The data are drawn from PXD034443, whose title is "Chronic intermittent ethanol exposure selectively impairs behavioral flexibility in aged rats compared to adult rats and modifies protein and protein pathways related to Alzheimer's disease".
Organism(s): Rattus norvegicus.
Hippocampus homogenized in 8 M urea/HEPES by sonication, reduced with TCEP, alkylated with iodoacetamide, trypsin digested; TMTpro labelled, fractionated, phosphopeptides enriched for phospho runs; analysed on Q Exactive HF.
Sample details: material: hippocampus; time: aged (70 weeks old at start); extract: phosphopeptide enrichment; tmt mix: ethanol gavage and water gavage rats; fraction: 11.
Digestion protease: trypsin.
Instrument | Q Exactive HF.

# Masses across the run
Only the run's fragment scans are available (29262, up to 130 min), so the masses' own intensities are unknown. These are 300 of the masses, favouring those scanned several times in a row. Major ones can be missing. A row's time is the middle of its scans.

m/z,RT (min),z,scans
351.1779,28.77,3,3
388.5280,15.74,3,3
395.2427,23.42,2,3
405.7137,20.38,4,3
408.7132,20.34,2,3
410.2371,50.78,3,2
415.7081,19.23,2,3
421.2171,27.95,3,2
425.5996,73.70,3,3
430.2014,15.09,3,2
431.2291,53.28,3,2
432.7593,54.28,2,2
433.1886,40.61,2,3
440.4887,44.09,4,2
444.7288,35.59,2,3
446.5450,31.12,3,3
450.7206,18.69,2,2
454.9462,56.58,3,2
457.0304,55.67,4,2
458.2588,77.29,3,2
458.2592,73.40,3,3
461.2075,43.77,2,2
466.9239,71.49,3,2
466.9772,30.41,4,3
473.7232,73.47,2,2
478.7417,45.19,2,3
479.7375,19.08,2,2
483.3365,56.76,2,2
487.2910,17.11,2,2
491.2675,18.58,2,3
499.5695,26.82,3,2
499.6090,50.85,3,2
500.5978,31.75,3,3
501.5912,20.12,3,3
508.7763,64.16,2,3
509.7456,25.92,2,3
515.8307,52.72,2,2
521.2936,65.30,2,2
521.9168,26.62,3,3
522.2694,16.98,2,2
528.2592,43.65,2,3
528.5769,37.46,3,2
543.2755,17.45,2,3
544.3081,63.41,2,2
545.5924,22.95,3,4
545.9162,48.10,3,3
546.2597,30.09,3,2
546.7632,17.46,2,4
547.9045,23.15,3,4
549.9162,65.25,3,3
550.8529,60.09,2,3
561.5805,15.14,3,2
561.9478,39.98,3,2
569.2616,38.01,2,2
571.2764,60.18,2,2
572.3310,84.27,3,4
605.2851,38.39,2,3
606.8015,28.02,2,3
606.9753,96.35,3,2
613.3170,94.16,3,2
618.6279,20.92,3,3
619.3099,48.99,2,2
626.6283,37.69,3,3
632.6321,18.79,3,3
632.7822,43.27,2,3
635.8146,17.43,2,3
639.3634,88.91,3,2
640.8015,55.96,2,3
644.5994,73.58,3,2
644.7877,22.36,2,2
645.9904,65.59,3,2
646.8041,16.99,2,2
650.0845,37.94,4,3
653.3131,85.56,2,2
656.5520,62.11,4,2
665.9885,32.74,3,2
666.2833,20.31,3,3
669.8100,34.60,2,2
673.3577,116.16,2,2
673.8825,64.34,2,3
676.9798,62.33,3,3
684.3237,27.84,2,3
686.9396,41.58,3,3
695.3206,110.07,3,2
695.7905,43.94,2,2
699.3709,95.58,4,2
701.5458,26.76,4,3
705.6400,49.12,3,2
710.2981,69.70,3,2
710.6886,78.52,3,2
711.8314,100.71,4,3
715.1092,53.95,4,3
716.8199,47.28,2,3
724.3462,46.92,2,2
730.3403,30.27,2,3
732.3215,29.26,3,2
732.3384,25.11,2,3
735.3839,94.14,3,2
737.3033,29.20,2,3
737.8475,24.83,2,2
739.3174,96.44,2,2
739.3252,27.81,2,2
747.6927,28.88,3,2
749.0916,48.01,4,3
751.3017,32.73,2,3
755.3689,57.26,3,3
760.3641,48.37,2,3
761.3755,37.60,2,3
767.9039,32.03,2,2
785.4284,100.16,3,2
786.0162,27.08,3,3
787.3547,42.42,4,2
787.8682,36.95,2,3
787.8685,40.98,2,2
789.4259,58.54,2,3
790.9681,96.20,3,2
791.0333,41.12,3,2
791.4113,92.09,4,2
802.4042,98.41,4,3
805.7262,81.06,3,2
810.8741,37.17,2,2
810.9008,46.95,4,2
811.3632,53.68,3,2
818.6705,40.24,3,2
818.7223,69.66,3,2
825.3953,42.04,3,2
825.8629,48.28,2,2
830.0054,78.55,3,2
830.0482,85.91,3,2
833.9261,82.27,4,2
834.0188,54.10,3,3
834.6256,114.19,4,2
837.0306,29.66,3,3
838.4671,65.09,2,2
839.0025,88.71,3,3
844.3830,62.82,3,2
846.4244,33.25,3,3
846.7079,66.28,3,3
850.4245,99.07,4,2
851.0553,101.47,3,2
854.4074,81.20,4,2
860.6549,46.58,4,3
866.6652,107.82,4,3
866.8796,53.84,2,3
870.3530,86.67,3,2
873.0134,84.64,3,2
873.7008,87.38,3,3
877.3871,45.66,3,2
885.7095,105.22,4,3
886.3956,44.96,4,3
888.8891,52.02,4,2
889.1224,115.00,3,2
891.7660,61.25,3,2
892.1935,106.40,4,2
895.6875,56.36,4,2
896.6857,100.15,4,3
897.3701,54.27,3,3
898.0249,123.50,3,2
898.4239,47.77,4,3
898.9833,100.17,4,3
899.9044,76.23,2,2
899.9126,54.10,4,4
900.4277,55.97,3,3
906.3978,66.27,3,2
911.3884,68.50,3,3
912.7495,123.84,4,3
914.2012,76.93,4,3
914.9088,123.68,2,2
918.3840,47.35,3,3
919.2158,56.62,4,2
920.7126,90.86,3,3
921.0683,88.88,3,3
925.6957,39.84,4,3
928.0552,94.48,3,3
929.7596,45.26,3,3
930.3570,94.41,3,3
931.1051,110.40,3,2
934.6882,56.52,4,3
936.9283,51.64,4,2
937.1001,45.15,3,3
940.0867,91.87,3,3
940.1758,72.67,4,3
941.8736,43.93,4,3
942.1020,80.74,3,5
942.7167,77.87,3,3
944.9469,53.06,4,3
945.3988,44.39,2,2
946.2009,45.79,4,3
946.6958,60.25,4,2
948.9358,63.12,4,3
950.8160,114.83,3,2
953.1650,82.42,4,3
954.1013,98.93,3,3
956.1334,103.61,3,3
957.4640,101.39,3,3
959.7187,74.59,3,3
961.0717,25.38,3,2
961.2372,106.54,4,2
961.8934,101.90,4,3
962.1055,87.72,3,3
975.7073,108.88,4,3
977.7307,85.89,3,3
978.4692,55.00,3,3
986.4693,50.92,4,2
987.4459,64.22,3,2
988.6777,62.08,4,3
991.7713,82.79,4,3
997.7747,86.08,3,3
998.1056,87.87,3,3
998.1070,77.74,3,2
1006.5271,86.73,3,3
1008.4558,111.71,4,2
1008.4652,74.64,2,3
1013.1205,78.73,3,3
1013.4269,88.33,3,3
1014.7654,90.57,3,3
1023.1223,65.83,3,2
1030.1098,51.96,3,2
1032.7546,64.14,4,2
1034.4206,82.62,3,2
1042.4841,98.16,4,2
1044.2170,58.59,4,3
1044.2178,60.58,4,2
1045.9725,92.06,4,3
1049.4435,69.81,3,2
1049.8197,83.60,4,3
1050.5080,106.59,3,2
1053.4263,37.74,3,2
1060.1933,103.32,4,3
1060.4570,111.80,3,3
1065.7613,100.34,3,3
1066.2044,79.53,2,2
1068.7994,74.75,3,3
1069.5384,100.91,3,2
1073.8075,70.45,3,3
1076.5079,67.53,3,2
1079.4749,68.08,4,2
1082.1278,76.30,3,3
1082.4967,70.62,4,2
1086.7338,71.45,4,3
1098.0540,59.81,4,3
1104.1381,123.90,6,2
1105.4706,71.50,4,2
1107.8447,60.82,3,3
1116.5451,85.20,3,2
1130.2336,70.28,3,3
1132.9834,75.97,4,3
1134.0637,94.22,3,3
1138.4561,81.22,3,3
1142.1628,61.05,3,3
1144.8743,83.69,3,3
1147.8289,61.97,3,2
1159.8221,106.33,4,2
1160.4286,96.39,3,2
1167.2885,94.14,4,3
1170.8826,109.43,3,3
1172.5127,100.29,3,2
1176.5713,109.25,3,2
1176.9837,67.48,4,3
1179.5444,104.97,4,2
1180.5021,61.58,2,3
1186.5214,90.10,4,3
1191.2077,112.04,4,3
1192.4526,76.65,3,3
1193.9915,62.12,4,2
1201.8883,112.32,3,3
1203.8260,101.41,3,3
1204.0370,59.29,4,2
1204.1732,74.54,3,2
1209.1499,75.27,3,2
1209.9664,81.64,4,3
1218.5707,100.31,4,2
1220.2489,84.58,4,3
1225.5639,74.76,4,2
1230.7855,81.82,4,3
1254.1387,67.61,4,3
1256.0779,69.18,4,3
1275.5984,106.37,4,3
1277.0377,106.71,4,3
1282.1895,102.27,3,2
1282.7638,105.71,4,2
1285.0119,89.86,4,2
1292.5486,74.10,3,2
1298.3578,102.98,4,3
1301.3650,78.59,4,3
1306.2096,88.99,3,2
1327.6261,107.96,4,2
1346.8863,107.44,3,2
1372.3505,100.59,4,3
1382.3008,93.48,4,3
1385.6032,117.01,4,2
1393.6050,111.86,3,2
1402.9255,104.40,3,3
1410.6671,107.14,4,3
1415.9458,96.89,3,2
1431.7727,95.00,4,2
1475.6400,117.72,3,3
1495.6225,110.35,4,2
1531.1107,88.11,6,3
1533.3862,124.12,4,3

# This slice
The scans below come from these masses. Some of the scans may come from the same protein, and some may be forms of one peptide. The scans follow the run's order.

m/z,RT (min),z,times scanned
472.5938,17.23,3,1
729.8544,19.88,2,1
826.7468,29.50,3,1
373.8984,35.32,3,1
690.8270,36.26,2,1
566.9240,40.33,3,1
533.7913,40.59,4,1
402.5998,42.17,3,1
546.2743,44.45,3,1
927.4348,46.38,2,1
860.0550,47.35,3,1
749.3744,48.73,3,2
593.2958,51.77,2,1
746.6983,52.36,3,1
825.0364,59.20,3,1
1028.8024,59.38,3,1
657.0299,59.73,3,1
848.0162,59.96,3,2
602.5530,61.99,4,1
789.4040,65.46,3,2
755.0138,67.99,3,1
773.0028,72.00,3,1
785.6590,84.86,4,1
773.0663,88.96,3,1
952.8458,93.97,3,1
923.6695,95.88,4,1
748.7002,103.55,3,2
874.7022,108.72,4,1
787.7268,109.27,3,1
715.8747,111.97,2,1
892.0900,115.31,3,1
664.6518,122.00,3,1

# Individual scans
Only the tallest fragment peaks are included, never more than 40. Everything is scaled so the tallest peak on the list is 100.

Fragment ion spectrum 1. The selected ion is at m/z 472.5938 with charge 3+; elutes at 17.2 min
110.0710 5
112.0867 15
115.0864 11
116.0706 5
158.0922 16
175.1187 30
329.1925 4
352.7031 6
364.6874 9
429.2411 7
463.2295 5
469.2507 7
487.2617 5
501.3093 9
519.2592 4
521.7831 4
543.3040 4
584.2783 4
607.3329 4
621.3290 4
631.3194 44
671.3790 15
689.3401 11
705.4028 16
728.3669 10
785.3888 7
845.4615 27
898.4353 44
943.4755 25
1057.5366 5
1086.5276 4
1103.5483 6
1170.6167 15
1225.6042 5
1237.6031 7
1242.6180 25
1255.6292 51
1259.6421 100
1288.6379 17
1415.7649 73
Peak identities:
y1 +R	175.1187
y7	631.3194
y8 +P	728.3669
y8 2+	364.6874
y9 +G	785.3888
y10 +P(ox)	898.4353
b8 2+	521.7831
b10 +AG	1170.6167
b11 2+ +A	621.3290
y1-NH3	158.0922
y11-NH3 2+	519.2592
b2-NH3	501.3093
b4-NH3	671.3790
prec	1415.7649
R-NH3 immonium	112.0867
Top hit: (tmtpro)-GRP(ox)GPP(ox)GSAGAR
Probability: 75%
Alternative assignments: -

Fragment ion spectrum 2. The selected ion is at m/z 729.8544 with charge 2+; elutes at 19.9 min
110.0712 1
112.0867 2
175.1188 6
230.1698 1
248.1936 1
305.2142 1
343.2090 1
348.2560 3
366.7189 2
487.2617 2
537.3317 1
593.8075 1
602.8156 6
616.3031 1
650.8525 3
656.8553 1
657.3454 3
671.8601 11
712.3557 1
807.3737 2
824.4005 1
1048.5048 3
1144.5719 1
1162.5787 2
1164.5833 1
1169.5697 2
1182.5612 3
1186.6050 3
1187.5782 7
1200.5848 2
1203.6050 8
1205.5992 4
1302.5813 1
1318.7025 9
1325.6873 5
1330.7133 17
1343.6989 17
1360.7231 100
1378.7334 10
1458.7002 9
Peak identities:
y1 +R	175.1188
y3 +PA	343.2090
y5 +GS	487.2617
y6 +E	616.3031
b10-H3PO4	1186.6050
b10-H3PO4 2+	593.8075
prec	1458.7002
R-NH3 immonium	112.0867
tag ion	305.2142
Top hit: (tmtpro)-GASS(ph)REGSPAR
Probability: 45%
Alternative assignments: (tmtpro)-GAS(ph)SREGSPAR - 45%
The fragments leave the site open.

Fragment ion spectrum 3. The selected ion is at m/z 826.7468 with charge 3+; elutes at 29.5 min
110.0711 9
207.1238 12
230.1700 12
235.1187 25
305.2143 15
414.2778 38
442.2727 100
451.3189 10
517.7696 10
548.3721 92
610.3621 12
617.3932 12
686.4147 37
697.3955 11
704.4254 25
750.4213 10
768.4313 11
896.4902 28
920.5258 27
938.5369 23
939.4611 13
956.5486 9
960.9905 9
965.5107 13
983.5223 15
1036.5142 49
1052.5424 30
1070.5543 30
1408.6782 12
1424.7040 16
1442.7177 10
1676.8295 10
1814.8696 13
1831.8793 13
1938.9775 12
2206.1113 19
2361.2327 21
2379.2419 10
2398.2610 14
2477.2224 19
Peak identities:
y1 +K(tmtpro)	451.3189
y2 +P	548.3721
y5 +HSS(ph)	939.4611
y6 +P	1036.5142
y10	1408.6782
b1 +(tmtpro)-H	442.2727
b3 +PA	610.3621
b4 +S	697.3955
b5 +A	768.4313
b6 +Q	896.4902
b7 +S	983.5223
b8 +S	1070.5543
b12	1442.7177
b14 +PH	1676.8295
y3-H3PO4	617.3932
y4-H3PO4	704.4254
y6-H3PO4	938.5369
y17-H3PO4	1938.9775
b5-H2O	750.4213
b7-H2O	965.5107
b8-H2O	1052.5424
b12-H2O	1424.7040
a1	414.2778
internal PH-CO	207.1238
internal PH	235.1187
H immonium	110.0711
tag ion	305.2143
Top hit: (tmtpro)-HPASAQSSPSSTPHSS(ph)PK(tmtpro)
Probability: 98%
Alternative assignments: -

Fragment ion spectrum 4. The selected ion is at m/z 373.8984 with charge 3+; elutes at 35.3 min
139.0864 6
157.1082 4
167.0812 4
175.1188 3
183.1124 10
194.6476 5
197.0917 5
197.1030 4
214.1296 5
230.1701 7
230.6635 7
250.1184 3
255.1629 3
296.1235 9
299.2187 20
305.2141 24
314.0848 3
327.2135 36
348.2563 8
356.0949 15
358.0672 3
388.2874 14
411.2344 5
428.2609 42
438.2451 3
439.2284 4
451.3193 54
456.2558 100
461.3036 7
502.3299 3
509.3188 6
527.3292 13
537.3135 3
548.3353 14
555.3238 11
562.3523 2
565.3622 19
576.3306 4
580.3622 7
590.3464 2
Peak identities:
y1 +K(tmtpro)	451.3193
y2 +N	565.3622
b2 +RG	214.1296
b3 +L	327.2135
b4 +E	456.2558
b5 +V	555.3238
y2-NH3	548.3353
b2-NH3	197.1030
b4-H2O	438.2451
b4-NH3	439.2284
b5-H2O	537.3135
a3	299.2187
a4	428.2609
a5	527.3292
tag ion	305.2141
Top hit: RGLEVNK(tmtpro)
Probability: 99%
Alternative assignments: -

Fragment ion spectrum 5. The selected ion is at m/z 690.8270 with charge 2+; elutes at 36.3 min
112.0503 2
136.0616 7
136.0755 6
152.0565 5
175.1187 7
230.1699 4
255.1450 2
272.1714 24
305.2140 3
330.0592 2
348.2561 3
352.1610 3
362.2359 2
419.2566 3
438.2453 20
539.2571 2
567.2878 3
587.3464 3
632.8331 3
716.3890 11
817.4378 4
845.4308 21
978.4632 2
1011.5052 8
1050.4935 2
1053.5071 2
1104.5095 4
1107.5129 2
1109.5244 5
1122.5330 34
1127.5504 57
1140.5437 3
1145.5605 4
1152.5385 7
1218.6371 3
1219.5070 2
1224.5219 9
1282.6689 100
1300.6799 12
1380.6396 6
Peak identities:
y1 +R	175.1187
y2 +P	272.1714
b1 +(tmtpro)-G	362.2359
b2 +G	419.2566
b4 +PA	587.3464
b5 +E	716.3890
b6 +E	845.4308
y2-NH3	255.1450
y4-H3PO4	438.2453
y5-H3PO4	567.2878
b8-H3PO4	1011.5052
a6	817.4378
prec	1380.6396
tag ion	305.2140
Top hit: (tmtpro)-GGPAEEPS(ph)PR
Probability: 99%
Alternative assignments: -

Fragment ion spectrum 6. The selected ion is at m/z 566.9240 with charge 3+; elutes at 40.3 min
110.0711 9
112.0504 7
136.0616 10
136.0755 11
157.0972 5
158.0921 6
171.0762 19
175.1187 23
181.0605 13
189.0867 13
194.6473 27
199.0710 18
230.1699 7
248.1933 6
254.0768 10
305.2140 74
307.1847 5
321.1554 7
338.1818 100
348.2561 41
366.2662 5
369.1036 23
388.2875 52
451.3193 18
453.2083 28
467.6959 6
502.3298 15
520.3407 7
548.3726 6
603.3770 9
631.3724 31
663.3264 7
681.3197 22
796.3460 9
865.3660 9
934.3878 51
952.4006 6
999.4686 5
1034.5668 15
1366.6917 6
Peak identities: none made
Top hit: no confident match

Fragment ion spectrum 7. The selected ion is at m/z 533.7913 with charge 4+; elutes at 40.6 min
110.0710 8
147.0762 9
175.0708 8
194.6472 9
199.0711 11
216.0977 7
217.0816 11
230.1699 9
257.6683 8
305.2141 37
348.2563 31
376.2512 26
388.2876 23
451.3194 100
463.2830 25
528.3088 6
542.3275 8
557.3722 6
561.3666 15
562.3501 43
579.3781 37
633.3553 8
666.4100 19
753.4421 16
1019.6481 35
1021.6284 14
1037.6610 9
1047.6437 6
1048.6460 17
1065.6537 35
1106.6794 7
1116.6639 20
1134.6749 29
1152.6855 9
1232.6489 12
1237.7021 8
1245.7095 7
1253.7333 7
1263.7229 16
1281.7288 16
Peak identities:
y1 +K(tmtpro)	451.3194
y2 +Q	579.3781
y3 +S	666.4100
y4 +S	753.4421
b1 +(tmtpro)-A	376.2512
b2 +S	463.2830
y2-H2O	561.3666
y2-NH3	562.3501
b4-H3PO4	633.3553
b5-H3PO4	1065.6537
b6-H3PO4	1152.6855
b6-H2O	1232.6489
b7-H3PO4	1281.7288
a1	348.2563
internal SS-CO	147.0762
internal SS	175.0708
internal SE-H2O	199.0711
internal SQ	216.0977
internal SE	217.0816
tag ion	305.2141
Top hit: (tmtpro)-ASTS(ph)K(tmtpro)SESSQK(tmtpro)
Probability: 50%
Alternative assignments: (tmtpro)-AST(ph)SK(tmtpro)SESSQK(tmtpro) - 25%; (tmtpro)-ASTSK(tmtpro)S(ph)ESSQK(tmtpro) - 20%
The fragments leave the site open.

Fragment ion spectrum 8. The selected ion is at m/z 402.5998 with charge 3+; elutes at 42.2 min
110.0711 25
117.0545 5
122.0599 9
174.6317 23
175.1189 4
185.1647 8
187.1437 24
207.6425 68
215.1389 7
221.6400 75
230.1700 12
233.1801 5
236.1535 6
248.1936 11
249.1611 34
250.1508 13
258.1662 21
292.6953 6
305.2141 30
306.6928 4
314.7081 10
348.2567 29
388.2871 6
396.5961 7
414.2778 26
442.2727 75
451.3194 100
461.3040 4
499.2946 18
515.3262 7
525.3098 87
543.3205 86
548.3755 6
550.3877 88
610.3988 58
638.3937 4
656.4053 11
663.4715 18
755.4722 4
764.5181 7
Peak identities:
y1 +R	175.1189
y6	764.5181
b1 +(tmtpro)-H	442.2727
b1 2+	221.6400
a1	414.2778
prec-H2O 3+	396.5961
H immonium	110.0711
tag ion	305.2141
Top hit: (tmtpro)-HLLIIHR
Probability: 40%
Alternative assignments: (tmtpro)-HLLLLHR - 5%
The I/L forms fit the peaks equally well.

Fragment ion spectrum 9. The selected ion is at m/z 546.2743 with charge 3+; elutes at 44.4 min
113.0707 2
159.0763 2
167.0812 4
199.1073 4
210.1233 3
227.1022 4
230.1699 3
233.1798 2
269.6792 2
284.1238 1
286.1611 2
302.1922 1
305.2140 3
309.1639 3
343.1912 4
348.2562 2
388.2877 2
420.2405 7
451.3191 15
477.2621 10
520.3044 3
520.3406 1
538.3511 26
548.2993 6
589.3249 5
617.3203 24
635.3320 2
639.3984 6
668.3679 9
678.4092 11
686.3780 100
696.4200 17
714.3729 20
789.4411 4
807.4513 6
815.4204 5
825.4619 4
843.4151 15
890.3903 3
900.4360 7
Peak identities:
y1 +K(tmtpro)	451.3191
y2 +S	538.3511
y2 2+	269.6792
y3 +T	639.3984
y4 +G	696.4200
y5 +E	825.4619
b1 +(tmtpro)-D	420.2405
b2 +G	477.2621
b3 +A	548.2993
y2-H2O	520.3406
y4-H2O	678.4092
y5-H2O	807.4513
b4-H3PO4	617.3203
b5-H3PO4	714.3729
b6-H3PO4	843.4151
b7-H3PO4	900.4360
a3	520.3044
internal GT	159.0763
internal PE-CO	199.1073
internal PE	227.1022
internal PEG	284.1238
tag ion	305.2140
Top hit: (tmtpro)-DGAS(ph)PEGTSK(tmtpro)
Probability: 99%
Alternative assignments: -

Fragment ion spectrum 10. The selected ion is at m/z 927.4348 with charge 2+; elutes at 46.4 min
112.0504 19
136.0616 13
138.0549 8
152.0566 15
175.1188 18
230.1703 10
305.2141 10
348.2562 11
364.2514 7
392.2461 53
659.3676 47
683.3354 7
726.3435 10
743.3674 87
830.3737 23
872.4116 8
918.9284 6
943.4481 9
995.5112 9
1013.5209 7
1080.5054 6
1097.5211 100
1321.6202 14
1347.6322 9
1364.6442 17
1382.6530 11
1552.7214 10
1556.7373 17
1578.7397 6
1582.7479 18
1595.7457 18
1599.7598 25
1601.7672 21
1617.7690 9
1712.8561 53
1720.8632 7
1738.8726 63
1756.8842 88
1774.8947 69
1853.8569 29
Peak identities:
y1 +R	175.1188
y7	743.3674
y8 +E	872.4116
y9 +A	943.4481
y11 +PG	1097.5211
b1 +(tmtpro)-S	392.2461
y7-NH3	726.3435
y14-H3PO4	1364.6442
b4-H3PO4	659.3676
b8-H3PO4	1013.5209
a1	364.2514
prec-NH3 2+	918.9284
prec	1853.8569
tag ion	305.2141
Top hit: (tmtpro)-SPTS(ph)PGAEPGPSTER
Probability: 85%
Alternative assignments: -

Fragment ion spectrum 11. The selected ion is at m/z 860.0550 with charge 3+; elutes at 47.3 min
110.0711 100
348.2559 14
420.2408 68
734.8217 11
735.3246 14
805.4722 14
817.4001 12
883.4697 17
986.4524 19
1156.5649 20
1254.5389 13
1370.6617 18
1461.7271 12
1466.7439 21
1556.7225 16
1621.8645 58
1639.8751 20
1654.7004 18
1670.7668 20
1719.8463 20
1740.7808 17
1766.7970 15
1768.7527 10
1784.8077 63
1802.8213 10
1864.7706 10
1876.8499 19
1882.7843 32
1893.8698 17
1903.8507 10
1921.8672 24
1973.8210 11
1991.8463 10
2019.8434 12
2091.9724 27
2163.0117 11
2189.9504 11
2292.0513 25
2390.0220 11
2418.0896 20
Peak identities:
b1 +(tmtpro)-D	420.2408
b8	1254.5389
b10 2+ +VD	734.8217
b12 +AD	1654.7004
b13 +N	1768.7527
b14 +N	1882.7843
b15 +H	2019.8434
b17 +LG	2189.9504
b19 +AE	2390.0220
b5-H3PO4	883.4697
b8-H3PO4	1156.5649
b10-H3PO4	1370.6617
b12-H3PO4	1556.7225
b13-H3PO4	1670.7668
b14-H3PO4	1784.8077
b14-H2O	1864.7706
b15-H3PO4	1921.8672
b17-H3PO4	2091.9724
b18-H3PO4	2163.0117
b19-H3PO4	2292.0513
a15	1991.8463
H immonium	110.0711
b10 2+ isotope	735.3246
Top hit: (tmtpro)-DHRTS(ph)ASDVDADNNHLGAEVA
Probability: 50%
Alternative assignments: (tmtpro)-DHRTSAS(ph)DVDADNNHLGAEVA - 30%; (tmtpro)-DHRT(ph)SASDVDADNNHLGAEVA - 15%
The fragments leave the site open.

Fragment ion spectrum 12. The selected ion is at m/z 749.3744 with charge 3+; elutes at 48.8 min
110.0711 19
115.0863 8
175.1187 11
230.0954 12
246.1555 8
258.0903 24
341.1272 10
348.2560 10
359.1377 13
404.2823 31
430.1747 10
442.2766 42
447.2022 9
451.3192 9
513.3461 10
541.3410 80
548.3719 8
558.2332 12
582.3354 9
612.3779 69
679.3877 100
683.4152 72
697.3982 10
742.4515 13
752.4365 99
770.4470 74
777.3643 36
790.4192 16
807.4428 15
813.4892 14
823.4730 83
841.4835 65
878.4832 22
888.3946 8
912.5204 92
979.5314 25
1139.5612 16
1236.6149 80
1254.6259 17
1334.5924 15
Peak identities:
y1 +R	175.1187
y2 +A	246.1555
y4 +PV	442.2766
y7 +PAS(ph)	777.3643
y12	1334.5924
b1 +(tmtpro)-V	404.2823
b2 +H	541.3410
b3 +A	612.3779
b4 +A	683.4152
b5 +S	770.4470
b6 +A	841.4835
b7 +A	912.5204
y6-H3PO4	582.3354
y7-H3PO4	679.3877
y8-H3PO4	807.4428
y8-NH3	888.3946
y9-H3PO4	878.4832
y10-H3PO4	979.5314
y11-H3PO4	1139.5612
y12-H3PO4	1236.6149
b5-H2O	752.4365
b6-H2O	823.4730
a2	513.3461
a5	742.4515
a6	813.4892
internal PC(cam)-CO	230.0954
internal PC(cam)	258.0903
internal PC(cam)T-H2O	341.1272
internal PC(cam)T	359.1377
internal APC(cam)T	430.1747
internal PC(cam)TAQ	558.2332
H immonium	110.0711
Top hit: (tmtpro)-VHAASAAPC(cam)TAQPAS(ph)PVAR
Probability: 99%
Alternative assignments: -

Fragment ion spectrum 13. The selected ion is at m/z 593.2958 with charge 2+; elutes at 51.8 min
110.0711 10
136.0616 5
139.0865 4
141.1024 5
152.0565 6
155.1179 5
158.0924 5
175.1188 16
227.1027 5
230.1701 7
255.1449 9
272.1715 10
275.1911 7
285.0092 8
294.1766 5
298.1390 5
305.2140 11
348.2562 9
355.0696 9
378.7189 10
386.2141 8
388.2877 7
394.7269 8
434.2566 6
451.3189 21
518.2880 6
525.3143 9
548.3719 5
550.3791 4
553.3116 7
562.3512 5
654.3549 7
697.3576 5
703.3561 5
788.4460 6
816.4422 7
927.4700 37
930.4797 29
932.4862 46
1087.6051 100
Peak identities:
y1 +R	175.1188
y2 +P	272.1715
b1 +(tmtpro)-E	434.2566
y1-NH3	158.0924
y2-NH3	255.1449
y5-H3PO4	525.3143
y6-H3PO4	654.3549
b4-H3PO4	703.3561
b5-H3PO4	816.4422
tag ion	305.2140
Top hit: (tmtpro)-EEAS(ph)IPR
Probability: 95%
Alternative assignments: -

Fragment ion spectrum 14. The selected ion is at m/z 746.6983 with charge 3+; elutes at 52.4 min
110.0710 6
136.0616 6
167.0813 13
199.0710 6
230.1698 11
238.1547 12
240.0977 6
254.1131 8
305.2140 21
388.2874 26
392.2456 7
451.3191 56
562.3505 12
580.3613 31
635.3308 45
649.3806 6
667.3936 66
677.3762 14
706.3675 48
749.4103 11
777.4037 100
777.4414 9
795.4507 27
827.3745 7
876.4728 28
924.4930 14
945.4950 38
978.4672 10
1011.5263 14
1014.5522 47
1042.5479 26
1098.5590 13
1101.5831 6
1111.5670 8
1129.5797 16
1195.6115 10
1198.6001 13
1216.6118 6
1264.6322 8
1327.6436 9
Peak identities:
y1 +K(tmtpro)	451.3191
y2 +E	580.3613
y3 +S	667.3936
y4 +Q	795.4507
y5 +E	924.4930
y6 +S	1011.5263
y7 +S	1098.5590
y8 +P	1195.6115
b1 +(tmtpro)-S	392.2456
b3 +QD	635.3308
b4 +A	706.3675
b5 +A	777.4037
b6 +V	876.4728
y2-H2O	562.3505
y3-H2O	649.3806
y4-H2O	777.4414
y9-H3PO4	1264.6322
b7-H3PO4	945.4950
b8-H3PO4	1042.5479
b9-H3PO4	1129.5797
b10-H3PO4	1216.6118
a5	749.4103
tag ion	305.2140
Top hit: (tmtpro)-SQDAAVS(ph)PSSEQSEK(tmtpro)
Probability: 99%
Alternative assignments: -

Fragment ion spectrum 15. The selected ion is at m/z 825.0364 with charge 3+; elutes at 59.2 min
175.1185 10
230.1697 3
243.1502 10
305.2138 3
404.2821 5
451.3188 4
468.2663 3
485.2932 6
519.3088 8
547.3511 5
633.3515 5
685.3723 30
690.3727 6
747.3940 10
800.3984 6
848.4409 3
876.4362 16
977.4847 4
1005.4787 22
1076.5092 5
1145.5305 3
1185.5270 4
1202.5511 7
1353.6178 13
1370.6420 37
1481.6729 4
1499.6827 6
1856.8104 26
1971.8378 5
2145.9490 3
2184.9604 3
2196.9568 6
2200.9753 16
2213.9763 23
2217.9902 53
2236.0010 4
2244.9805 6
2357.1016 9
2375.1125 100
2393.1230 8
Peak identities:
y1 +R	175.1185
y4 +GPR	485.2932
y4 2+	243.1502
y6 +AE	685.3723
y7 +D	800.3984
y9 +FE	1076.5092
b1 +(tmtpro)-V	404.2821
b2 +D	519.3088
b4 +GG	633.3515
b5 +G	690.3727
b6 +G	747.3940
b7 +E	876.4362
b8 +E	1005.4787
y4-NH3	468.2663
y10-H3PO4	1145.5305
y11-H3PO4	1202.5511
y13-H3PO4	1370.6420
y14-H3PO4	1499.6827
y19-H3PO4	1856.8104
y20-H3PO4	1971.8378
a7	848.4409
a8	977.4847
tag ion	305.2138
Top hit: (tmtpro)-VDGGGGEEPAGS(ph)FEDAEGPRR
Probability: 99%
Alternative assignments: -

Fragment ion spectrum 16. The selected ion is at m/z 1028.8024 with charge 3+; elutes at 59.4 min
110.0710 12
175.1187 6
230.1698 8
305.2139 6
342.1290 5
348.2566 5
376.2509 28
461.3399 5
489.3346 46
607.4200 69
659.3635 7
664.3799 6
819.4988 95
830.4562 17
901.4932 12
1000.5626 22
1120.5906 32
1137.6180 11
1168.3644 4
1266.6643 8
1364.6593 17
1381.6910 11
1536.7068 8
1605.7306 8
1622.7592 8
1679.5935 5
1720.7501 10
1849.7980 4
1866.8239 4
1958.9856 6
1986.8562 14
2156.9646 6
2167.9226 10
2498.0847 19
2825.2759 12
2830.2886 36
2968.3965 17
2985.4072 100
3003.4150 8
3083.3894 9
Peak identities:
y1 +R	175.1187
y2 +K(tmtpro)	607.4200
y4 +PD	819.4988
y7 +GED	1120.5906
y9 +ED	1364.6593
y11 +GD	1536.7068
b1 +(tmtpro)-A	376.2509
b2 +I	489.3346
b5 +PED	830.4562
b6 +A	901.4932
b7 +V	1000.5626
b8 +H	1137.6180
b9 +E	1266.6643
b10 +D	1381.6910
b13 +S(ph)GD	1720.7501
y15-H3PO4	1986.8562
y17-H3PO4	2156.9646
y20-H3PO4	2498.0847
b13-H3PO4	1622.7592
b15-H3PO4	1866.8239
b18-H3PO4	2167.9226
a1	348.2566
a2	461.3399
internal PED	342.1290
H immonium	110.0710
tag ion	305.2139
Top hit: (tmtpro)-AIPEDAVHEDS(ph)GDEDGEDPDK(tmtpro)R
Probability: 99%
Alternative assignments: -

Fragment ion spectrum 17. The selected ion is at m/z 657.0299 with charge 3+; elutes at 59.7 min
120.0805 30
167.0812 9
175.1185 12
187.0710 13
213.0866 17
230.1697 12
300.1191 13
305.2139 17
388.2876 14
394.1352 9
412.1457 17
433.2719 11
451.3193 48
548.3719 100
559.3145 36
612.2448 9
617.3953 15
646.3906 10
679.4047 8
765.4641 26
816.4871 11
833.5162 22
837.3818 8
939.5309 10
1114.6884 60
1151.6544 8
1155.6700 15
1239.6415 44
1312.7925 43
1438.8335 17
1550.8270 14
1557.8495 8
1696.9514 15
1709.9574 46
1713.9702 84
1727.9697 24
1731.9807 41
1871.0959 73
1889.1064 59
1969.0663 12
Peak identities:
y1 +R	175.1185
y4 +PEK(tmtpro)	833.5162
y7 +PAL	1114.6884
y9 +PT	1312.7925
b1 +(tmtpro)-Q	433.2719
y4-NH3	816.4871
y11-H3PO4	1438.8335
b3-H3PO4	559.3145
b5-H2O	837.3818
prec	1969.0663
tag ion	305.2139
Top hit: (tmtpro)-QGS(ph)PTPALPEK(tmtpro)R
Probability: 90%
Alternative assignments: -

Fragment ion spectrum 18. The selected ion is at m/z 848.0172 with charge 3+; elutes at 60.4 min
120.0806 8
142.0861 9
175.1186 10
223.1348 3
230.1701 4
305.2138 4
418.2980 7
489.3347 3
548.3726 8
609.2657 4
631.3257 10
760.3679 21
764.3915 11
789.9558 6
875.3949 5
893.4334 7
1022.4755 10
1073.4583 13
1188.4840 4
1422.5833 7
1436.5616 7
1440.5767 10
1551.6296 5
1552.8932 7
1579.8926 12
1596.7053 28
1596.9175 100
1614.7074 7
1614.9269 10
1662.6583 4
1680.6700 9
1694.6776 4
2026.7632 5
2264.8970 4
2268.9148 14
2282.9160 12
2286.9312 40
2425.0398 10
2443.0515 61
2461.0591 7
Peak identities:
y1 +R	175.1186
y4 2+ +GGR	223.1348
y6 +GE	631.3257
y7 +E	760.3679
y8 +D	875.3949
b1 +(tmtpro)-I	418.2980
b2 +A	489.3347
b4 +C(cam)D	764.3915
b5 +E	893.4334
b6 +E	1022.4755
y10-H3PO4	1073.4583
y11-H3PO4	1188.4840
y13-H3PO4	1422.5833
y14-H3PO4	1551.6296
y15-H3PO4	1680.6700
y18-H3PO4	2026.7632
F immonium	120.0806
tag ion	305.2138
Top hit: (tmtpro)-IAC(cam)DEEFSDS(ph)EDEGEGGRR
Probability: 90%
Alternative assignments: (tmtpro)-IAC(cam)DEEFS(ph)DSEDEGEGGRR - 5%
The fragments leave the site open.

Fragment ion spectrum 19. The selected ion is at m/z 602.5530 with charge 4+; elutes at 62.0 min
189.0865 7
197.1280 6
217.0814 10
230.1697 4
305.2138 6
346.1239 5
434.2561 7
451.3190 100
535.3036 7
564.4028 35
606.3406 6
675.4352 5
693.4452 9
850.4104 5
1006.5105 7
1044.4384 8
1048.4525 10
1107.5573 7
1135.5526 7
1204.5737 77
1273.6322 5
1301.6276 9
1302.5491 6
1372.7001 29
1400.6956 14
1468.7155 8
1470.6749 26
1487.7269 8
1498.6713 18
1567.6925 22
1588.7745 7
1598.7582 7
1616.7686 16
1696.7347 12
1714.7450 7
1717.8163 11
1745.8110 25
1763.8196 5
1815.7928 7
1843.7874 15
Peak identities:
y1 +K(tmtpro)	451.3190
y2 +I	564.4028
y3 +E	693.4452
b1 +(tmtpro)-E	434.2561
b2 +T	535.3036
b3 +A	606.3406
b5 +ED	850.4104
b6 +R	1006.5105
b7 +E	1135.5526
b8 +S(ph)	1302.5491
b10 +PV	1498.6713
b12 +SE	1714.7450
b13 +E	1843.7874
y3-H2O	675.4352
b8-H3PO4	1204.5737
b9-H3PO4	1301.6276
b10-H3PO4	1400.6956
b11-H3PO4	1487.7269
b11-H2O	1567.6925
b12-H3PO4	1616.7686
b12-H2O	1696.7347
b13-H3PO4	1745.8110
a7	1107.5573
a10	1470.6749
a13	1815.7928
internal SE-CO	189.0865
internal PV	197.1280
internal SE	217.0814
internal SEE	346.1239
tag ion	305.2138
Top hit: (tmtpro)-ETAEDRES(ph)PVSEEIK(tmtpro)
Probability: 95%
Alternative assignments: -

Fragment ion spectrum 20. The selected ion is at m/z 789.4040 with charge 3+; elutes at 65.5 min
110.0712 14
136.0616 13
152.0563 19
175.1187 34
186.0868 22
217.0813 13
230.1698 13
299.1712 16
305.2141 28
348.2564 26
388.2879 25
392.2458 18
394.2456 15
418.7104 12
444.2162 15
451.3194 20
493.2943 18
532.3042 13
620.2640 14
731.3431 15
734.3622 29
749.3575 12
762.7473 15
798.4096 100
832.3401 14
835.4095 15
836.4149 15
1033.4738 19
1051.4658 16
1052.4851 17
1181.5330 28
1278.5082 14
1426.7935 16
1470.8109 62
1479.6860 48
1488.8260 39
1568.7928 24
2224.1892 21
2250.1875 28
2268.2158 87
Peak identities:
y1 +R	175.1187
y7	798.4096
b10	1568.7928
b4-H3PO4 2+	394.2456
b10-H3PO4	1470.8109
tag ion	305.2141
Top hit: (tmtpro)-RRTS(ph)MPLLNDPQSVPDR
Probability: 55%
Alternative assignments: -

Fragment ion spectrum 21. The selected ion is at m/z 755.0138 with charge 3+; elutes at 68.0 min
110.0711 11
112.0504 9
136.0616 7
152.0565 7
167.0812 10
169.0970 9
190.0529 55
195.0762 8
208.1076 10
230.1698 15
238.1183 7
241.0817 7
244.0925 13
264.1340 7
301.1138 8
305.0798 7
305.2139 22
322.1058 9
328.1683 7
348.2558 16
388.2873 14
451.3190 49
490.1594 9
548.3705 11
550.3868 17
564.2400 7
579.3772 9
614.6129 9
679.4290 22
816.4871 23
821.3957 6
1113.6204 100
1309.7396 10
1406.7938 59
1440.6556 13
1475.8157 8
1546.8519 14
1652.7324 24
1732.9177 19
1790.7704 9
Peak identities:
y1 +K(tmtpro)	451.3190
y2 +V	550.3868
y3 +E	679.4290
y4 +H	816.4871
y7 +PAE	1113.6204
y9 +PV	1309.7396
y10 +P	1406.7938
b1 +(ac)-M(ox)	190.0529
b2 +D	305.0798
b4 +QG	490.1594
y11-H3PO4	1475.8157
y12-H3PO4	1546.8519
y14-H3PO4	1732.9177
b2-CH4SO	241.0817
internal PA	169.0970
internal DQ	244.0925
internal DQG	301.1138
internal PAEHE	564.2400
H immonium	110.0711
tag ion	305.2139
Top hit: (ac)-M(ox)DQGEAS(ph)PPVPAEHEVK(tmtpro)
Probability: 99%
Alternative assignments: -

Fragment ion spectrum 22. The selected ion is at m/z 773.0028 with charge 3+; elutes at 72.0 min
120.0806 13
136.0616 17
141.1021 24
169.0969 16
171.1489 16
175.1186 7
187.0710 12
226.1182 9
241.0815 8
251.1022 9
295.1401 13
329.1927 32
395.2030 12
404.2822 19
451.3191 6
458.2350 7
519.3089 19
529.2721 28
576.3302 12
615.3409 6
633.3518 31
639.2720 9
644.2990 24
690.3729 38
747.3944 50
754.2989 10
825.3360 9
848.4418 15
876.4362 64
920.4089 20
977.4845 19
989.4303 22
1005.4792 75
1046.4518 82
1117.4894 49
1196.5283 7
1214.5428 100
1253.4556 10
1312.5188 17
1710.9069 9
Against scan 15, this peptide measures about 156.10 Da lighter. Recurring here: that scan's b1, b2, b4, b5, b6, b7, b8 and y1. Moved by the same mass: scan 15's y4 to 329.1927 (y3 here), y6 to 529.2721 (y5 here), y7 to 644.2990 (y6 here), y9 to 920.4089 (y8 here).
Peak identities:
y1 +R	175.1186
y3 +GP	329.1927
y4 +E	458.2350
y5 +A	529.2721
y6 +D	644.2990
y8 +FE	920.4089
y12	1312.5188
b1 +(tmtpro)-V	404.2822
b2 +D	519.3089
b3 +G	576.3302
b4 +G	633.3518
b5 +G	690.3729
b6 +G	747.3944
b7 +E	876.4362
b8 +E	1005.4792
y9-H3PO4	989.4303
y10-H3PO4	1046.4518
y11-H3PO4	1117.4894
y12-H3PO4	1214.5428
b4-H2O	615.3409
a7	848.4418
a8	977.4845
internal PA-CO	141.1021
internal PA	169.0969
internal GE	187.0710
internal PAG	226.1182
F immonium	120.0806
Top hit: (tmtpro)-VDGGGGEEPAGS(ph)FEDAEGPR
Probability: 99%
Alternative assignments: -

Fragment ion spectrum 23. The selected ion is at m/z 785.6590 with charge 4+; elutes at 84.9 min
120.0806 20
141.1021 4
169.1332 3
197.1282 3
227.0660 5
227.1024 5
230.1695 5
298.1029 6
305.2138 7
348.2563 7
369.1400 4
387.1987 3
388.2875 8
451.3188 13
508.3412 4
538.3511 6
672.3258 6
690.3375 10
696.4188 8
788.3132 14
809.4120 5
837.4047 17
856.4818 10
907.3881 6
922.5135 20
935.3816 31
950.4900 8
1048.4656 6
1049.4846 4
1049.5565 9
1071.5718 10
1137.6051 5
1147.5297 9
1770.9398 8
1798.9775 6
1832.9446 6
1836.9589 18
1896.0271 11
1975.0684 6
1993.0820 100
Relative to scan 9, the neutral mass is about 1502.81 Da heavier. Recurring here: scan 9's y1, y2 and y4.
Peak identities:
y1 +K(tmtpro)	451.3188
y2 +S	538.3511
y4 +GT	696.4188
y6 +PE	922.5135
y9 +GAS	1137.6051
y12 +NK(tmtpro)D	1798.9775
y13 +P	1896.0271
y14 +P	1993.0820
b5	788.3132
b6 +F	935.3816
b7 +I	1048.4656
b8 +V	1147.5297
y14-H2O	1975.0684
b5-H3PO4	690.3375
b6-H3PO4	837.4047
b7-H3PO4	950.4900
b8-H3PO4	1049.5565
a6	907.3881
internal VP-CO	169.1332
internal VP	197.1282
internal PE	227.1024
internal PPNK(tmtpro)D	856.4818
F immonium	120.0806
tag ion	305.2138
Top hit: (tmtpro)-GSS(ph)DGFIVPPNK(tmtpro)DGASPEGTSK(tmtpro)
Probability: 55%
Alternative assignments: (tmtpro)-GS(ph)SDGFIVPPNK(tmtpro)DGASPEGTSK(tmtpro) - 45%
The fragments leave the site open.

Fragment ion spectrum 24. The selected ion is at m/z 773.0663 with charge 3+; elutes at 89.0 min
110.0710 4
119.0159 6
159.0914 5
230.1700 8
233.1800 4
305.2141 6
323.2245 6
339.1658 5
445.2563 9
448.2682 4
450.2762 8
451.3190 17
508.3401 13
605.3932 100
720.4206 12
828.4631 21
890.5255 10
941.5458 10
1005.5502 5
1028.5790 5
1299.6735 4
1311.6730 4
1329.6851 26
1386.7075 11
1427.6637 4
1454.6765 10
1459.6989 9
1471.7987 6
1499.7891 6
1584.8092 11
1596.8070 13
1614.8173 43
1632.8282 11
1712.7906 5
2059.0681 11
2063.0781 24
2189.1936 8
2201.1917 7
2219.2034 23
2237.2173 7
Peak identities:
y1 +K(tmtpro)	451.3190
y2 +G	508.3401
y3 +P	605.3932
y4 +D	720.4206
y6 +GL	890.5255
y7 +D	1005.5502
b9	1427.6637
b12 +GLD	1712.7906
b5-H3PO4	828.4631
b6-H3PO4	941.5458
b7-H3PO4	1028.5790
b9-H3PO4	1329.6851
b10-H3PO4	1386.7075
b11-H3PO4	1499.7891
b12-H3PO4	1614.8173
W immonium	159.0914
tag ion	305.2141
Top hit: (tmtpro)-NRPSS(ph)ISWDGLDPGK(tmtpro)
Probability: 55%
Alternative assignments: (tmtpro)-NRPS(ph)SISWDGLDPGK(tmtpro) - 25%; (tmtpro)-NRPSSIS(ph)WDGLDPGK(tmtpro) - 20%
The fragments leave the site open.

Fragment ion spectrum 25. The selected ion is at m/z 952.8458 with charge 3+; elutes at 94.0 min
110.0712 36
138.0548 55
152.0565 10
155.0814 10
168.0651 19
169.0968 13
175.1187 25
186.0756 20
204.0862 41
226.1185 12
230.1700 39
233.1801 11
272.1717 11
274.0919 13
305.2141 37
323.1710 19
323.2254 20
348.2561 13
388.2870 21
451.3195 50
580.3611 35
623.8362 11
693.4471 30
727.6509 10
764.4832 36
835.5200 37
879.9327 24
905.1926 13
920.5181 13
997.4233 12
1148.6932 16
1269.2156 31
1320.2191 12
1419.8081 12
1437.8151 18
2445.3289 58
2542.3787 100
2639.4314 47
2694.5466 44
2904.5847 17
Peak identities:
y1 +K(tmtpro)	451.3195
y2 +E	580.3611
y3 +L	693.4471
y4 +A	764.4832
y5 +A	835.5200
b6 2+	623.8362
b6-H3PO4	1148.6932
b9-H3PO4	1437.8151
tag ion	305.2141
Top hit: (tmtpro)-GS(ph)LGK(tmtpro)DTTSPM(ox)ELAALEK(tmtpro)
Probability: 80%
Alternative assignments: (tmtpro)-GSLGK(tmtpro)DTTS(ph)PM(ox)ELAALEK(tmtpro) - 5%
The fragments leave the site open.

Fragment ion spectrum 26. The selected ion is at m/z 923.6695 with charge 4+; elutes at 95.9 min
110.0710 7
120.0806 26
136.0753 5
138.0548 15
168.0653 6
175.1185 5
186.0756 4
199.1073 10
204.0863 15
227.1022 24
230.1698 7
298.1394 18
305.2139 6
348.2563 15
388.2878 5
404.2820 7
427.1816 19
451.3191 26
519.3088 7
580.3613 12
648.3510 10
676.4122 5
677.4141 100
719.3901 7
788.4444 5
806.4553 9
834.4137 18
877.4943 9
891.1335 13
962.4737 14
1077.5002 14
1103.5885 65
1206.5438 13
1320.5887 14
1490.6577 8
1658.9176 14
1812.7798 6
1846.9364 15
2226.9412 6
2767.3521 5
Peak identities:
y1 +K(tmtpro)	451.3191
y2 +E	580.3613
y3 +P	677.4141
y4 +E	806.4553
y5 +A	877.4943
y7 +PE	1103.5885
b1 +(tmtpro)-V	404.2820
b2 +D	519.3088
b3 +E	648.3510
b4 +A	719.3901
b5 +D	834.4137
b7 +GA	962.4737
b8 +D	1077.5002
b9 +E	1206.5438
b10 +N	1320.5887
y4-H2O	788.4444
b12-H3PO4	1490.6577
internal PE-CO	199.1073
internal PE	227.1022
internal PEA	298.1394
internal PEAE	427.1816
F immonium	120.0806
tag ion	305.2139
Top hit: (tmtpro)-VDEADGADENTS(ph)PAGNGTGAEFVPEAEPEK(tmtpro)
Probability: 75%
Alternative assignments: (tmtpro)-VDEADGADENTSPAGNGT(ph)GAEFVPEAEPEK(tmtpro) - 5%; (tmtpro)-VDEADGADENT(ph)SPAGNGTGAEFVPEAEPEK(tmtpro) - 5%
The fragments leave the site open.

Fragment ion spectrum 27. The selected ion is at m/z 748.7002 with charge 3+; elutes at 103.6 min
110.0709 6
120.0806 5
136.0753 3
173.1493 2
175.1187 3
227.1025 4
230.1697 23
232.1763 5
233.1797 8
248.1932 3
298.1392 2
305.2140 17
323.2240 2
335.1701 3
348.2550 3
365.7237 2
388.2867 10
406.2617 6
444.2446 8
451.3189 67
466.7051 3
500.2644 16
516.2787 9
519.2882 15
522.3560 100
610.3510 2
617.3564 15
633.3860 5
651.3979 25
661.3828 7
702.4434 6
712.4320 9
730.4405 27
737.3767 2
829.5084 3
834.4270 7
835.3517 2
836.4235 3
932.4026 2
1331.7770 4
Peak identities:
y1 +R	175.1187
y4 +PPM	500.2644
y7 +PGT(ph)	835.3517
y8 +P	932.4026
y8 2+	466.7051
b1 +(tmtpro)-T	406.2617
b3 +PN	617.3564
b4 +I	730.4405
b5 +V	829.5084
y7-H3PO4	737.3767
y8-H3PO4	834.4270
b4-H2O	712.4320
a4	702.4434
tag ion	305.2140
Top hit: (tmtpro)-TPNIVTTVT(ph)PPGT(ph)PPMR with an M+1 precursor
Probability: 55%
Alternative assignments: (tmtpro)-TPNIVT(ph)TVTPPGT(ph)PPMR with an M+1 precursor - 25%; (tmtpro)-TPNIVTT(ph)VTPPGT(ph)PPMR with an M+1 precursor - 20%
The fragments leave the site open.

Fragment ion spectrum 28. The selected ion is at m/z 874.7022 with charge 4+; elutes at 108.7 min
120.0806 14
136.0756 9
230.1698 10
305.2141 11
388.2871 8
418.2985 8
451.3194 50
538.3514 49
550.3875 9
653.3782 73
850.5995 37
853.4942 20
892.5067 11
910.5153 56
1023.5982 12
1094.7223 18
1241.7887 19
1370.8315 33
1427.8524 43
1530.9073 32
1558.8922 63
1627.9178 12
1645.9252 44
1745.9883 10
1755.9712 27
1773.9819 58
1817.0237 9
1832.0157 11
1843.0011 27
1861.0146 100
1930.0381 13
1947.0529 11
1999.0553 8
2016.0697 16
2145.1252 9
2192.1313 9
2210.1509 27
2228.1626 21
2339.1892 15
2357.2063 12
Peak identities:
y1 +K(tmtpro)	451.3194
y2 +S	538.3514
y3 +N(deam)	653.3782
y5 +SL	853.4942
y6 +G	910.5153
y7 +I	1023.5982
b1 +(tmtpro)-L	418.2985
b2 +K(tmtpro)	850.5995
b4 +PF	1094.7223
b5 +F	1241.7887
b6 +E	1370.8315
b7 +G	1427.8524
b8 +M	1558.8922
b9 +S	1645.9252
b10 +Q	1773.9819
b11 +S	1861.0146
y6-H2O	892.5067
b9-H2O	1627.9178
b10-H2O	1755.9712
b11-H2O	1843.0011
b12-H3PO4	1930.0381
b14-H3PO4	2145.1252
a8	1530.9073
a10	1745.9883
F immonium	120.0806
tag ion	305.2141
Top hit: (tmtpro)-LK(tmtpro)PFFEGMSQSS(ph)SQTEIGSLN(deam)SK(tmtpro)
Probability: 90%
Alternative assignments: -

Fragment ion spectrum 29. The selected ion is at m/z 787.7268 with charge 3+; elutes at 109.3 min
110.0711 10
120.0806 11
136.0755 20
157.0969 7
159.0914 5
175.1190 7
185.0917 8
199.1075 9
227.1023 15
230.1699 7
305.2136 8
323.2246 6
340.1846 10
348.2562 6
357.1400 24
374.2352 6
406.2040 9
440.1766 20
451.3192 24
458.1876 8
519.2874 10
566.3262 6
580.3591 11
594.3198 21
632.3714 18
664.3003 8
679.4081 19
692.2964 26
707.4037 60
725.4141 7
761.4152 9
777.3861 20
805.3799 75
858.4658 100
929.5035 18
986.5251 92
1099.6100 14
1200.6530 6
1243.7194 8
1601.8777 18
Peak identities:
y1 +R	175.1190
y4 +SSG	406.2040
y5 +L	519.2874
y6 +L	632.3714
y7 +E	761.4152
y8 +P	858.4658
y9 +A	929.5035
y10 +G	986.5251
y11 +L	1099.6100
y12 +T	1200.6530
b3 +(tmtpro)-S(ph)GY	692.2964
b4 +I	805.3799
b3-H3PO4	594.3198
b4-H3PO4	707.4037
a3	664.3003
a4	777.3861
internal PS-CO	157.0969
internal PS	185.0917
internal PE-CO	199.1075
internal PE	227.1023
internal PEL	340.1846
internal PSGD	357.1400
internal PSGDT	458.1876
Y immonium	136.0755
tag ion	305.2136
Top hit: (tmtpro)-S(ph)GYIPSGDTLGAPELLSSGR
Probability: 99%
Alternative assignments: -

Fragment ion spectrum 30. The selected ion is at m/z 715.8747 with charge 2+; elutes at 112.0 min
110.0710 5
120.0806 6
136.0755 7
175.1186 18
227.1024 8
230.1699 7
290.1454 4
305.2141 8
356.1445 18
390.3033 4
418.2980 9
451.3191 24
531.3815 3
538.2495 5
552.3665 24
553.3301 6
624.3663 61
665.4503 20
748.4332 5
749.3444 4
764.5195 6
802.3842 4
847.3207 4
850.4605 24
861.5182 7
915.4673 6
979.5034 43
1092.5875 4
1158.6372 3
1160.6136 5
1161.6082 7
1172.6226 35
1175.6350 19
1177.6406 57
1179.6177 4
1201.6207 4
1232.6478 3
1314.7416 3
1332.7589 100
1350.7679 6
Peak identities:
y1 +R	175.1186
y2 +D	290.1454
b1 +(tmtpro)-L	418.2980
b2 +L	531.3815
b4 +C(cam)G	748.4332
b5 +L	861.5182
y7-H3PO4	802.3842
y8-H3PO4	915.4673
a1	390.3033
tag ion	305.2141
Top hit: (tmtpro)-LLC(cam)GLLS(ph)DR
Probability: 90%
Alternative assignments: -
Likely co-fragmented peptide: (tmtpro)-TFAPEEISAMVLTK(tmtpro) [z=3] - y1 451.3191, y2 552.3665, b2 553.3301, b3 624.3663, y3 665.4503, y4 764.5195, b5 850.4605, b6 979.5034, b7 1092.5875, b8 1179.6177

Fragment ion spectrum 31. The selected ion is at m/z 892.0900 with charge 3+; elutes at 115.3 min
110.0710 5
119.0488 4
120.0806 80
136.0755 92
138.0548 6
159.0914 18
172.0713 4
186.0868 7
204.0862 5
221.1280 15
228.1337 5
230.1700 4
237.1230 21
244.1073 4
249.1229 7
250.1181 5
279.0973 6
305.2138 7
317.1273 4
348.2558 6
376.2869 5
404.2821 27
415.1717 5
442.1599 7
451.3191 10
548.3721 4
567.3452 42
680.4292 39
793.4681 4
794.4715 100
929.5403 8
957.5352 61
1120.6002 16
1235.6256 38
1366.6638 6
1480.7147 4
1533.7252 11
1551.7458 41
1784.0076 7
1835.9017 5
Peak identities:
y2 +FA	237.1230
b1 +(tmtpro)-V	404.2821
b2 +Y	567.3452
b3 +I	680.4292
b4 +N	794.4715
b5 +Y	957.5352
b6 +Y	1120.6002
b7 +D	1235.6256
b8 +M	1366.6638
b9 +N	1480.7147
b10 +A	1551.7458
b13 +ANV	1835.9017
b10-H2O	1533.7252
a1	376.2869
a5	929.5403
internal NG	172.0713
internal NA	186.0868
internal TF-CO	221.1280
internal IN	228.1337
internal GW	244.1073
internal TF	249.1229
internal YD	279.0973
internal MNA	317.1273
internal GWNG	415.1717
internal YYD	442.1599
F immonium	120.0806
Y immonium	136.0755
W immonium	159.0914
tag ion	305.2138
Top hit: (tmtpro)-VYINYYDMNAANVGWNGSTFA
Probability: 99%
Alternative assignments: -

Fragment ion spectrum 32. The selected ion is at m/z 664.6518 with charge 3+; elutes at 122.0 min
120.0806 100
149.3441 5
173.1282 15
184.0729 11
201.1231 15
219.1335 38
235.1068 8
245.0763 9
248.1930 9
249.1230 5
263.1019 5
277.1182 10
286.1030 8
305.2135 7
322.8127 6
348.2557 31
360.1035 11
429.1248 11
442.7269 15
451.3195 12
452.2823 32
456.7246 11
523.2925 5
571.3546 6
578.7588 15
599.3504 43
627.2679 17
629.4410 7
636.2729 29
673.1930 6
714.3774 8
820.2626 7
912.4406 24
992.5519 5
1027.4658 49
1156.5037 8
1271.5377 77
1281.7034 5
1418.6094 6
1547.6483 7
Peak identities:
y2 +SL	219.1335
b1 +(tmtpro)-F	452.2823
b2 +F	599.3504
b3 +D	714.3774
b5 +S(-h2o)E	912.4406
b6 +D	1027.4658
b7 +E	1156.5037
b8 +D	1271.5377
b9 +F	1418.6094
b10 +E	1547.6483
y2-H2O	201.1231
a2	571.3546
internal FD-CO	235.1068
internal ED	245.0763
internal FE-CO	249.1230
internal FD	263.1019
internal FE	277.1182
internal DED	360.1035
internal DS(-h2o)ED	429.1248
F immonium	120.0806
tag ion	305.2135
Top hit: (tmtpro)-FFDS(-h2o)EDEDFEILSL
Probability: 80%
Alternative assignments: (tmtpro)-FFDSE(-h2o)DEDFEILSL - 10%
The fragments leave the site open.

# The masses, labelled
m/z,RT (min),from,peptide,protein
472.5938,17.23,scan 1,(tmtpro)-GRP(ox)GPP(ox)GSAGAR (uncertain),"Col1a1, if the peptide is right"
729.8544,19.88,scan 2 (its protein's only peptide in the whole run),(tmtpro)-GASS(ph)REGSPAR (site uncertain),Bag3 (rests on one peptide)
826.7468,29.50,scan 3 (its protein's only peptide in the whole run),(tmtpro)-HPASAQSSPSSTPHSS(ph)PK(tmtpro),P33monox (rests on one peptide)
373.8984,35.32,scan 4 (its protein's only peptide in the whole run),RGLEVNK(tmtpro),Coro1a (rests on one peptide)
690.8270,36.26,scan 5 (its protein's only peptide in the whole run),(tmtpro)-GGPAEEPS(ph)PR,Tmem245 (rests on one peptide)
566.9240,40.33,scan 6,unknown,-
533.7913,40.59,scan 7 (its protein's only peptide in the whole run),(tmtpro)-ASTS(ph)K(tmtpro)SESSQK(tmtpro) (site uncertain),Rps6 (rests on one peptide)
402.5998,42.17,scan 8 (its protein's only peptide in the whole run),(tmtpro)-HLLIIHR (only a guess),"Ksr2, if the peptide is right (rests on one peptide)"
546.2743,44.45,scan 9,(tmtpro)-DGAS(ph)PEGTSK(tmtpro),Adgrl3
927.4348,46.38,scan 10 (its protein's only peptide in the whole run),(tmtpro)-SPTS(ph)PGAEPGPSTER,Nr4a3 (rests on one peptide)
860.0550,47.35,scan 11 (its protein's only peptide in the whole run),(tmtpro)-DHRTS(ph)ASDVDADNNHLGAEVA (site uncertain),Sema4a (rests on one peptide)
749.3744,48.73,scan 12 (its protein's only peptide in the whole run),(tmtpro)-VHAASAAPC(cam)TAQPAS(ph)PVAR,Sh2d3c (rests on one peptide)
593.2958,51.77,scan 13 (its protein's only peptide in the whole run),(tmtpro)-EEAS(ph)IPR,Pde4dip (rests on one peptide)
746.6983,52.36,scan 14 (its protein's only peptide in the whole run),(tmtpro)-SQDAAVS(ph)PSSEQSEK(tmtpro),Zc3hc1 (rests on one peptide)
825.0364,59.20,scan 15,(tmtpro)-VDGGGGEEPAGS(ph)FEDAEGPRR,Hcn1
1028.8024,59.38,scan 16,(tmtpro)-AIPEDAVHEDS(ph)GDEDGEDPDK(tmtpro)R,Hdac2
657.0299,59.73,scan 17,(tmtpro)-QGS(ph)PTPALPEK(tmtpro)R,Tns1
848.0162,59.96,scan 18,(tmtpro)-IAC(cam)DEEFSDS(ph)EDEGEGGRR (site uncertain),Hdac2
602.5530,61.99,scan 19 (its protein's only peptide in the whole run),(tmtpro)-ETAEDRES(ph)PVSEEIK(tmtpro),Gpr155 (rests on one peptide)
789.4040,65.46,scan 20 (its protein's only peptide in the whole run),(tmtpro)-RRTS(ph)MPLLNDPQSVPDR (uncertain),"Dgki, if the peptide is right (rests on one peptide)"
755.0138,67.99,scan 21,(ac)-M(ox)DQGEAS(ph)PPVPAEHEVK(tmtpro),Arhgef10
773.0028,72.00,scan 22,(tmtpro)-VDGGGGEEPAGS(ph)FEDAEGPR,Hcn1
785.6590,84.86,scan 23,(tmtpro)-GSS(ph)DGFIVPPNK(tmtpro)DGASPEGTSK(tmtpro) (site uncertain),Adgrl3
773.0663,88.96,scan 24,(tmtpro)-NRPSS(ph)ISWDGLDPGK(tmtpro) (site uncertain),Pebp1
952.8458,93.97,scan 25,(tmtpro)-GS(ph)LGK(tmtpro)DTTSPM(ox)ELAALEK(tmtpro) (site uncertain),Pacs1
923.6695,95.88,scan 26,(tmtpro)-VDEADGADENTS(ph)PAGNGTGAEFVPEAEPEK(tmtpro) (site uncertain),Arhgef10
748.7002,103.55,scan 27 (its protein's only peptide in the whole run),(tmtpro)-TPNIVTTVT(ph)PPGT(ph)PPMR with an M+1 precursor (site uncertain),Ksr2 (rests on one peptide)
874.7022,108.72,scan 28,(tmtpro)-LK(tmtpro)PFFEGMSQSS(ph)SQTEIGSLN(deam)SK(tmtpro),Pacs1
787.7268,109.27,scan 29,(tmtpro)-S(ph)GYIPSGDTLGAPELLSSGR,Tns1
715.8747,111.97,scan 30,(tmtpro)-LLC(cam)GLLS(ph)DR,Mif
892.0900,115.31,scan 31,(tmtpro)-VYINYYDMNAANVGWNGSTFA,Mif
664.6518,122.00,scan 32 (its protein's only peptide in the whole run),(tmtpro)-FFDS(-h2o)EDEDFEILSL (site uncertain),Atg4b (rests on one peptide)

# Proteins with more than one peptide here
- Scans 9 and 23: 2 peptides of Adhesion G protein-coupled receptor L3 (Adgrl3, Q9Z173). These scans cover residues 1520-1541 of its 1550 residues.
- Scans 15 and 22: 2 peptides of Potassium/sodium hyperpolarization-activated cyclic nucleotide-gated channel 1 (Hcn1, Q9JKB0). These scans cover residues 58-78 of its 902 residues.
- Scans 16 and 18: 2 peptides of histone deacetylase (Hdac2, B1WBY8). These scans cover residues 442-463 and 473-491 of its 546 residues.
- Scans 17 and 29: 2 peptides of Tensin 1 (Tns1, A0A8I6A656). These scans cover residues 949-968 and 1559-1570 of its 1916 residues.
- Scans 21 and 26: 2 peptides of Rho guanine nucleotide exchange factor 10 (Arhgef10, A6IWD5). These scans cover residues 1-17 and 88-117 of its 1373 residues.
- Scans 25 and 28: 2 peptides of Phosphofurin acidic cluster sorting protein 1 (Pacs1, O88588). These scans cover residues 397-437 of its 961 residues.
- Scans 30 and 31: 2 peptides of Macrophage migration inhibitory factor (Mif, P30904). These scans cover residues 79-87 and 95-115 of its 115 residues.